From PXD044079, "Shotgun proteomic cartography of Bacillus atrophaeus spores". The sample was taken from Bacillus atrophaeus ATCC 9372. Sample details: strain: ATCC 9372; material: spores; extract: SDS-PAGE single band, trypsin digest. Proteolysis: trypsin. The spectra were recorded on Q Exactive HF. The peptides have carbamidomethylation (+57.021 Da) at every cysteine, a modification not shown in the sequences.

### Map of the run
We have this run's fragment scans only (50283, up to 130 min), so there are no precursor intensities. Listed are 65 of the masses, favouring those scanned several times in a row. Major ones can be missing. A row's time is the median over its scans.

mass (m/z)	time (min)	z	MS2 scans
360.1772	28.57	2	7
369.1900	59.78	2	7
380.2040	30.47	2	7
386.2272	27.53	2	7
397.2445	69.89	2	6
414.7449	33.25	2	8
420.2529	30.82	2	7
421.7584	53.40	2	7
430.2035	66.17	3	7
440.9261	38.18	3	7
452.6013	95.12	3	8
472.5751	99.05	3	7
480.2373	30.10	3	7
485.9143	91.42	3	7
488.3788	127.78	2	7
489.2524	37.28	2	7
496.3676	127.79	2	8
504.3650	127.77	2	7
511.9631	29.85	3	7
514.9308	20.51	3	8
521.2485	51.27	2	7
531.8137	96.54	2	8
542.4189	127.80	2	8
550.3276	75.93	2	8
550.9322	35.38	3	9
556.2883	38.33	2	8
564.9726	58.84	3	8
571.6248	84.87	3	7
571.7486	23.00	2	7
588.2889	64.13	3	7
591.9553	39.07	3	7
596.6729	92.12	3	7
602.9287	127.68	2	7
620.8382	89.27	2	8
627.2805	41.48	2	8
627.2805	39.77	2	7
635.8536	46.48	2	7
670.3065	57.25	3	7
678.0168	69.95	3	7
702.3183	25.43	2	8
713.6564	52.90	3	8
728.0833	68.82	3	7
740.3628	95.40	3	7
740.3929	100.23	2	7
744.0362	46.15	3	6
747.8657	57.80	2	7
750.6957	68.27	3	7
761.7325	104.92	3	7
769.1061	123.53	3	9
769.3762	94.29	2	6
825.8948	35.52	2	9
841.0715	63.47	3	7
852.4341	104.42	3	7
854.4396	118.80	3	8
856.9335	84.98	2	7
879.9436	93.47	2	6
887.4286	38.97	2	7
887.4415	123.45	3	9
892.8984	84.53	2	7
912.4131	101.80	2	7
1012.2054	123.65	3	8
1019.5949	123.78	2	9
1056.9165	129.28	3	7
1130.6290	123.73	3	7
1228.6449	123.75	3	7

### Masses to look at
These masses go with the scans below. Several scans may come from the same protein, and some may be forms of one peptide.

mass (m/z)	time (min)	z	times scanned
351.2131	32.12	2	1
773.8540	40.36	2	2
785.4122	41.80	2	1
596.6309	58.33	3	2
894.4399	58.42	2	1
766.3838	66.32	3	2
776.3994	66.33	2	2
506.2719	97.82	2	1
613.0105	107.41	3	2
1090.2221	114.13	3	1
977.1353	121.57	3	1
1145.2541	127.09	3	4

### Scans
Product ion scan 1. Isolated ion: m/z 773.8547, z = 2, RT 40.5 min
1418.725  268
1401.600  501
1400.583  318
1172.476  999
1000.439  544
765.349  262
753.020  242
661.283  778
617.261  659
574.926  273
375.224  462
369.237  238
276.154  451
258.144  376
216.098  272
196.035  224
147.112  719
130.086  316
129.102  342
Proposed peptide: DANAERDVEGDVEK
Confidence in the match: 90%
Lower-ranked matches: none
Source protein: Electron transfer flavoprotein subunit beta (BATR1942_12025, A0ABM5LZL8)
Fragment ions:
- b11, 1172.476
- y1, 147.112
- y3, 375.224
- y2, 276.154
- y2-H2O, 258.144
- y1-H2O, 129.102
- b13, 1400.583
- y1-NH3, 130.086

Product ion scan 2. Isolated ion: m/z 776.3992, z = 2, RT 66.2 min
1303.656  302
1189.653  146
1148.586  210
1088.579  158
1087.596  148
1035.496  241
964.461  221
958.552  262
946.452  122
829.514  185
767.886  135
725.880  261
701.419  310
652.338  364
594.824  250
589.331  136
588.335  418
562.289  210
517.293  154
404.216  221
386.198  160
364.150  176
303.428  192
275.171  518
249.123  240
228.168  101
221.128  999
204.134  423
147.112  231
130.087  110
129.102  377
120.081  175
Proposed peptide: TFDTEEKIAIEAGK
Confidence in the match: 99%
Lower-ranked matches: none
Source protein: Electron transfer flavoprotein subunit beta (BATR1942_12025, A0ABM5LZL8)
Fragment ions:
- a2, 221.128
- y3, 275.171
- y2, 204.134
- y6, 588.335
- y1-H2O, 129.102
- y12 2+, 652.338
- y7, 701.419
- y12, 1303.656
- y9, 958.552
- y13 2+, 725.880
- y11 2+, 594.824
- b9, 1035.496
- b2, 249.123
- y1, 147.112
- y4, 404.216
- b8, 964.461
- b10, 1148.586
- y8, 829.514
- b3, 364.150
- F immonium, 120.081
- y4-H2O, 386.198
- y5, 517.293
- y10, 1087.596
- precursor-NH3 2+, 767.886
- b8-H2O, 946.452
- y1-NH3, 130.087

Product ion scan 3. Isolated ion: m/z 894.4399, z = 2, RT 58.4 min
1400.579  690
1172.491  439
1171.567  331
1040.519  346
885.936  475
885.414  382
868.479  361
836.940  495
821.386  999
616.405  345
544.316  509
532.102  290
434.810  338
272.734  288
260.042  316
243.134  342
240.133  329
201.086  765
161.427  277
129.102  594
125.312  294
Relative to scan 1, this peptide measures about 241.17 Da heavier. Shared peaks include scan 1's b11 and b13. Shifted by that mass: that scan's y3 to 616.405 (y5 here).
Proposed peptide: DANAERDVEGDVEKIK
Confidence in the match: 90%
Lower-ranked matches: none
Source protein: Electron transfer flavoprotein subunit beta (BATR1942_12025, A0ABM5LZL8)
Fragment ions:
- b15 2+, 821.386
- b13, 1400.579
- y1-H2O, 129.102
- y15 2+, 836.940
- precursor-NH3 2+, 885.936
- b11, 1172.491
- y5, 616.405

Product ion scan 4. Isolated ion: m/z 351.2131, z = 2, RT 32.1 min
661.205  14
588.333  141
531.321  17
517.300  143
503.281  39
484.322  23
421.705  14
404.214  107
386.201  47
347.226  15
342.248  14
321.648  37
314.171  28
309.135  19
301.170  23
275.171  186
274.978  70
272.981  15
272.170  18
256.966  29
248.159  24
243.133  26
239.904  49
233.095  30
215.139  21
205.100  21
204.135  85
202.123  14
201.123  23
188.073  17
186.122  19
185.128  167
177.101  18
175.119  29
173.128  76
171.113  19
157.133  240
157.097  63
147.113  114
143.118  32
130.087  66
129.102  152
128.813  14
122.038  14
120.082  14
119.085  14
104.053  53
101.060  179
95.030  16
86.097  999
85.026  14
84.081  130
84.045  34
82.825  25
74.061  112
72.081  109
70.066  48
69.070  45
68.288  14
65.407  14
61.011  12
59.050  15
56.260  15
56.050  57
Against scan 2, the neutral mass is about 850.37 Da lighter. Recurring here: that scan's y1, y2, y3, y4, y5 and y6. Moved by the same mass: scan 2's b9 to 185.128 (b2 here).
Proposed peptide: IAIEAGK
Confidence in the match: 99%
Lower-ranked matches: none
Source protein: Electron transfer flavoprotein subunit beta (BATR1942_12025, A0ABM5LZL8)
Fragment ions:
- L/I immonium, 86.097
- a2, 157.133
- y3, 275.171
- b2, 185.128
- y1-H2O, 129.102
- y5, 517.300
- y6, 588.333
- K-NH3 immonium, 84.081
- y1, 147.113
- y4, 404.214
- y2, 204.135
- y1-NH3, 130.087
- y4-H2O, 386.201
- E-H2O immonium, 84.045
- int. AIE, 314.171
- int. IE, 243.133
- int. IE-CO, 215.139
- y2-H2O, 186.122

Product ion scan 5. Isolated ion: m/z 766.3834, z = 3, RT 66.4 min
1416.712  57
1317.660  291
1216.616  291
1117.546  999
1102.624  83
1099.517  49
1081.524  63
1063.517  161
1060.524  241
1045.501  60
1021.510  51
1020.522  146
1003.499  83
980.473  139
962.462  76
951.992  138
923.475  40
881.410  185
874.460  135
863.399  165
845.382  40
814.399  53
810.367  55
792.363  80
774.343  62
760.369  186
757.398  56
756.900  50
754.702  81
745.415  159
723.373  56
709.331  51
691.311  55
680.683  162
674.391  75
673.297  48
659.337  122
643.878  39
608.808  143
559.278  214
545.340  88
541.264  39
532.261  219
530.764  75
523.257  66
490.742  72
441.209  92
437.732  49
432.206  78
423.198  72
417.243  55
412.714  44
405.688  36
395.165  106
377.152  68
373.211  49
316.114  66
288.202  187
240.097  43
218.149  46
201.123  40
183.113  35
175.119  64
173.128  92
Proposed peptide: EQHGGSITAVTVGGEEAEKELR
Confidence in the match: 99%
Lower-ranked matches: none
Source protein: Electron transfer flavoprotein subunit beta (BATR1942_12025, A0ABM5LZL8)
Fragment ions:
- y10, 1117.546
- y11, 1216.616
- y12, 1317.660
- y9, 1060.524
- b11-H2O 2+, 532.261
- y10 2+, 559.278
- y2, 288.202
- precursor-H2O 3+, 760.369
- b9, 881.410
- b9-H2O, 863.399
- y20 3+, 680.683
- b11-H2O, 1063.517
- y6, 745.415
- y20 2+, 1020.522
- y11 2+, 608.808
- b10, 980.473
- y19 2+, 951.992
- y7, 874.460
- y12 2+, 659.337
- b3, 395.165
- int. SI-CO, 173.128
- b9 2+, 441.209
- y4, 545.340
- y8, 1003.499
- b8-H2O, 792.363
- b9-H2O 2+, 432.206
- b10-H2O, 962.462
- y9 2+, 530.764
- y5, 674.391
- b10 2+, 490.742
- b3-H2O, 377.152
- int. GEE, 316.114
- y1, 175.119
- b11, 1081.524
- y13, 1416.712
- b7-H2O, 691.311
- b8, 810.367
- y3, 417.243
- b7, 709.331
- y7 2+, 437.732
- y6 2+, 373.211
- y10-H2O, 1099.517
- b2-H2O, 240.097
- int. SI, 201.123
- y18 2+, 923.475
- b11 2+, 541.264
- b8 2+, 405.688
- int. SI-H2O, 183.113

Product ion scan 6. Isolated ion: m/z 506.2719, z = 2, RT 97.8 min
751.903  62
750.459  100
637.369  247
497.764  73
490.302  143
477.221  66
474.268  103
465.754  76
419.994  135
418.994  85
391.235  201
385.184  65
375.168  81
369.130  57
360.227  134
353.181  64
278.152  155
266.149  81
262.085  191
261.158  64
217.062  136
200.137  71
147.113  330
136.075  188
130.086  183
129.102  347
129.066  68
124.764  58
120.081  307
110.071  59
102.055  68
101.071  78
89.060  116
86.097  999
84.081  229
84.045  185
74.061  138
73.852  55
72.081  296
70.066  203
Proposed peptide: M[Oxidation]NLFVLMK
Confidence in the match: 99%
Lower-ranked matches: none
Source protein: Electron transfer flavoprotein subunit beta (BATR1942_12025, A0ABM5LZL8)
Fragment ions:
- L/I immonium, 86.097
- y1-H2O, 129.102
- y1, 147.113
- F immonium, 120.081
- V immonium, 72.081
- y5, 637.369
- K-NH3 immonium, 84.081
- y3, 391.235
- b2, 262.085
- y1-NH3, 130.086
- y2, 278.152
- y4, 490.302
- int. LFV, 360.227
- precursor-CH4SO 2+, 474.268
- y6, 750.459
- b3, 375.168
- precursor-NH3 2+, 497.764
- int. LF, 261.158

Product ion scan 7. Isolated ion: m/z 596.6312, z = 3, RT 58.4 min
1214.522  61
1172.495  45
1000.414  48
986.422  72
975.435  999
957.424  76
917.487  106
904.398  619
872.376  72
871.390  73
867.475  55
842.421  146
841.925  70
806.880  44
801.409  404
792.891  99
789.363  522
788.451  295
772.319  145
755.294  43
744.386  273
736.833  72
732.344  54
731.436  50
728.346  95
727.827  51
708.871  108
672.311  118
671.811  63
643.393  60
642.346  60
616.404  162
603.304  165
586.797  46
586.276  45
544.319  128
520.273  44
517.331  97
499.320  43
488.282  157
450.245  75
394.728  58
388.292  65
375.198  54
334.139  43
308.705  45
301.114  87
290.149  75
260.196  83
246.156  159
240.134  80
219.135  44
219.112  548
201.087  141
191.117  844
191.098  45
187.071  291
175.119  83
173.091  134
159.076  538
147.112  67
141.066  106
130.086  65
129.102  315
Against scan 1, this peptide measures about 241.18 Da heavier. The peaks in common include that scan's b11 and y1. Shifted by that mass: scan 1's y2 to 517.331 (y4 here), y3 to 616.404 (y5 here).
Proposed peptide: DANAERDVEGDVEKIK
Confidence in the match: 99%
Lower-ranked matches: none
Source protein: Electron transfer flavoprotein subunit beta (BATR1942_12025, A0ABM5LZL8)
Fragment ions:
- a2, 159.076
- y14 2+, 801.409
- y1-H2O, 129.102
- y7, 788.451
- b2, 187.071
- y13 2+, 744.386
- y5, 616.404
- b7, 772.319
- y12 2+, 708.871
- y8, 917.487
- y14-NH3 2+, 792.891
- y4, 517.331
- b3, 301.114
- y2, 260.196
- y8-H2O 2+, 450.245
- b8, 871.390
- y1, 147.112
- y1-NH3, 130.086
- y3, 388.292
- y7 2+, 394.728
- y6, 731.436
- y5 2+, 308.705
- b11, 1172.495
- b7-NH3, 755.294
- y4-H2O, 499.320
Probably mixed in: AFADGEDLEAR (2+), giving y1 175.119, b2 219.112, y2 246.156, b3 290.149, y3 375.198, y4 488.282, y8 904.398, y9 975.435

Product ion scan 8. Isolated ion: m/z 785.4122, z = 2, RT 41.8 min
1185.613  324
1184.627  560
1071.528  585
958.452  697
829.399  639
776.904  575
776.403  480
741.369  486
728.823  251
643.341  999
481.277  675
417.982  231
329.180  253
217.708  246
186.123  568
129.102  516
Proposed peptide: EAGKLLEGEPAEQAK
Confidence in the match: 90%
Lower-ranked matches: none
Source protein: Electron transfer flavoprotein subunit beta (BATR1942_12025, A0ABM5LZL8)
Fragment ions:
- y6, 643.341
- y9, 958.452
- b5-H2O, 481.277
- y8, 829.399
- y10, 1071.528
- precursor-NH3 2+, 776.904
- int. GK, 186.123
- y11, 1184.627
- y1-H2O, 129.102
- precursor-H2O 2+, 776.403
- y3-NH3, 329.180

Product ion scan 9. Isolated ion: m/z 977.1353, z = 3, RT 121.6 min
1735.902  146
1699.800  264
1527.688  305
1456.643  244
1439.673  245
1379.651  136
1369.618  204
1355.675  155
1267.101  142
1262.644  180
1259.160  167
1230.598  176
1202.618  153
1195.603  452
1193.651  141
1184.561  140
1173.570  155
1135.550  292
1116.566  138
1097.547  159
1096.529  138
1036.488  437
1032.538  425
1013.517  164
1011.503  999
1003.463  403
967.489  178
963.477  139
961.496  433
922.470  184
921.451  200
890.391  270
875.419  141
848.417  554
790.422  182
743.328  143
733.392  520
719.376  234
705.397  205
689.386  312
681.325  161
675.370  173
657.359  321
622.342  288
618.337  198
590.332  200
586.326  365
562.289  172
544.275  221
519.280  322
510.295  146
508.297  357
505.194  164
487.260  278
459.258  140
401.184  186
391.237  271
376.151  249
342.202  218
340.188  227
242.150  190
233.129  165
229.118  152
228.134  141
Proposed peptide: IQDEGAEFIINPYDEYAIEEAMQLK
Confidence in the match: 98%
Lower-ranked matches: none
Source protein: Electron transfer flavoprotein subunit beta (BATR1942_12025, A0ABM5LZL8)
Fragment ions:
- y17-H2O 2+, 1011.503
- y7, 848.417
- y10, 1195.603
- y8, 961.496
- y9, 1032.538
- b9, 1003.463
- b8, 890.391
- y14, 1699.800
- int. PYD, 376.151
- y12, 1439.673
- y6, 719.376
- y5, 590.332
- b2, 242.150
- b11, 1230.598
- int. PYDE, 505.194
- b7, 743.328
- b10, 1116.566
Probably mixed in: LVEVQQTSAMLTTFNEVDMTAVMNVR (3+), giving b3 342.202, y5 618.337, y7 790.422, y9 1036.488

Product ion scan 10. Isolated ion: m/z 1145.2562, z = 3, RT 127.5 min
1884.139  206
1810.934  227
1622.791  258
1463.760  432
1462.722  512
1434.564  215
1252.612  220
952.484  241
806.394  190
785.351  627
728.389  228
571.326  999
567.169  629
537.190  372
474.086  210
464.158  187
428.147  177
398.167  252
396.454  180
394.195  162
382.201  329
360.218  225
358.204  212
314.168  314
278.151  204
Proposed peptide: none found

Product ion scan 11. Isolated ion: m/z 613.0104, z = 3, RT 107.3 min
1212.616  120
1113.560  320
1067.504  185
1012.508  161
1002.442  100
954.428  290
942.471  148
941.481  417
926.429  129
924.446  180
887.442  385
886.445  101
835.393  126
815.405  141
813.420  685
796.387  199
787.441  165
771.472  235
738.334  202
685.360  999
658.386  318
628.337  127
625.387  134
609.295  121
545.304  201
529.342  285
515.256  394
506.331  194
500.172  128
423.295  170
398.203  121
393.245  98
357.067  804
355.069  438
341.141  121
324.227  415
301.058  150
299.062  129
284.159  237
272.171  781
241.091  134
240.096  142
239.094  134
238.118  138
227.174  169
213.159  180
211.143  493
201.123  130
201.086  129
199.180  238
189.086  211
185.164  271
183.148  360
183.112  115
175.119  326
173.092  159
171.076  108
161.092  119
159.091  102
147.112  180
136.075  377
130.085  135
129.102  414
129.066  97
Proposed peptide: TSLPLLVTAQQGLNEPR
Confidence in the match: 99%
Lower-ranked matches: none
Source protein: Electron transfer flavoprotein subunit beta (BATR1942_12025, A0ABM5LZL8)
Fragment ions:
- y6, 685.360
- y2, 272.171
- y7, 813.420
- y8, 941.481
- int. LPL, 324.227
- y4, 515.256
- y1, 175.119
- y10, 1113.560
- b3-H2O, 284.159
- b2, 189.086
- y7-NH3, 796.387
- y8-NH3, 924.446
- int. PLLV, 423.295
- y9, 1012.508
- b6, 625.387
- y5, 628.337
- y7-H2O 2+, 398.203
- y11, 1212.616
- a2, 161.092
- b2-H2O, 171.076
Probably mixed in: DGSLHVEPIAGVYWYK (3+), giving y1 147.112, b6 609.295, b7 738.334, y6 815.405, b8 835.393, y7 886.445

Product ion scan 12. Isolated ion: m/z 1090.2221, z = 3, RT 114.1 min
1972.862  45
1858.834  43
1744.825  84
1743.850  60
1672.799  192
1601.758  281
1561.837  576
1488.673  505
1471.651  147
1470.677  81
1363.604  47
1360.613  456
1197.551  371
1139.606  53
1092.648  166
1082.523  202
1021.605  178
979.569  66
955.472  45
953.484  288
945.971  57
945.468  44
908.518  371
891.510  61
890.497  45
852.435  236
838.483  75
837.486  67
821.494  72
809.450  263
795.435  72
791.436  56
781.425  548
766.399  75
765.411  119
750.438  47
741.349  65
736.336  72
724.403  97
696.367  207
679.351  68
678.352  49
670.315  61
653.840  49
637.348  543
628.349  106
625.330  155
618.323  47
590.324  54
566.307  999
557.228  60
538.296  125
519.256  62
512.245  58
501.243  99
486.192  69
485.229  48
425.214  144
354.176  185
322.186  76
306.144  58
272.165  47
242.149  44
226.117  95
Proposed peptide: unassigned

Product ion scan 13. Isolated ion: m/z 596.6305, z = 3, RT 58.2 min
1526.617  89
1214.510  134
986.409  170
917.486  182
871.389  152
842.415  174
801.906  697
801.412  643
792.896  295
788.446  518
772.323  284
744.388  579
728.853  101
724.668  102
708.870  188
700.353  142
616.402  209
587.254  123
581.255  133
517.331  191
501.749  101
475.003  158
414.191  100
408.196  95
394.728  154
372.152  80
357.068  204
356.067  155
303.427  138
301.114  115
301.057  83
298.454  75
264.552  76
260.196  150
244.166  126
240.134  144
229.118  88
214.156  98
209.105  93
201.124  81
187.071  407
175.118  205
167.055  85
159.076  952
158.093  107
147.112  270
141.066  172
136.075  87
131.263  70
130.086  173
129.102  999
The same precursor as scan 7 and at about the same time. Shared peaks include that scan's y4, y5, y7, y7 2+, y8, y12 2+, y13 2+ and y14 2+.
Proposed peptide: DANAERDVEGDVEKIK
Confidence in the match: 99%
Lower-ranked matches: none
Source protein: Electron transfer flavoprotein subunit beta (BATR1942_12025, A0ABM5LZL8)
Fragment ions:
- y1-H2O, 129.102
- a2, 159.076
- y14 2+, 801.412
- y13 2+, 744.388
- y7, 788.446
- b2, 187.071
- y14-NH3 2+, 792.896
- b7, 772.323
- y1, 147.112
- y5, 616.402
- y4, 517.331
- y12 2+, 708.870
- y8, 917.486
- y1-NH3, 130.086
- y7 2+, 394.728
- b8, 871.389
- y2, 260.196
- y12-NH3 2+, 700.353
- b3, 301.114
- int. VE, 229.118
- int. VE-CO, 201.124
- b4, 372.152

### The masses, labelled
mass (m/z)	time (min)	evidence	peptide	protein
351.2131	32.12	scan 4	IAIEAGK	Electron transfer flavoprotein subunit beta (A0ABM5LZL8)
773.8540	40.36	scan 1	DANAERDVEGDVEK	Electron transfer flavoprotein subunit beta (A0ABM5LZL8)
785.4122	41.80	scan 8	EAGKLLEGEPAEQAK	Electron transfer flavoprotein subunit beta (A0ABM5LZL8)
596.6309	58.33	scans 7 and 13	DANAERDVEGDVEKIK	Electron transfer flavoprotein subunit beta (A0ABM5LZL8)
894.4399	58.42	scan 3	DANAERDVEGDVEKIK	Electron transfer flavoprotein subunit beta (A0ABM5LZL8)
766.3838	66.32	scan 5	EQHGGSITAVTVGGEEAEKELR	Electron transfer flavoprotein subunit beta (A0ABM5LZL8)
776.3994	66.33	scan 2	TFDTEEKIAIEAGK	Electron transfer flavoprotein subunit beta (A0ABM5LZL8)
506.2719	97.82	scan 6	M[Oxidation]NLFVLMK	Electron transfer flavoprotein subunit beta (A0ABM5LZL8)
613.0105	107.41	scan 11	TSLPLLVTAQQGLNEPR	Electron transfer flavoprotein subunit beta (A0ABM5LZL8)
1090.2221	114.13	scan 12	no label	-
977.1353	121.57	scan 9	IQDEGAEFIINPYDEYAIEEAMQLK	Electron transfer flavoprotein subunit beta (A0ABM5LZL8)
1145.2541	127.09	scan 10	no label	-

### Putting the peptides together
- Scans 1, 2, 3, 4, 5, 6, 7, 8, 9, 11 and 13: 9 peptides of Electron transfer flavoprotein subunit beta (BATR1942_12025, A0ABM5LZL8). These scans cover residues 1-8, 10-70, 152-184 and 230-244 of its 257 residues.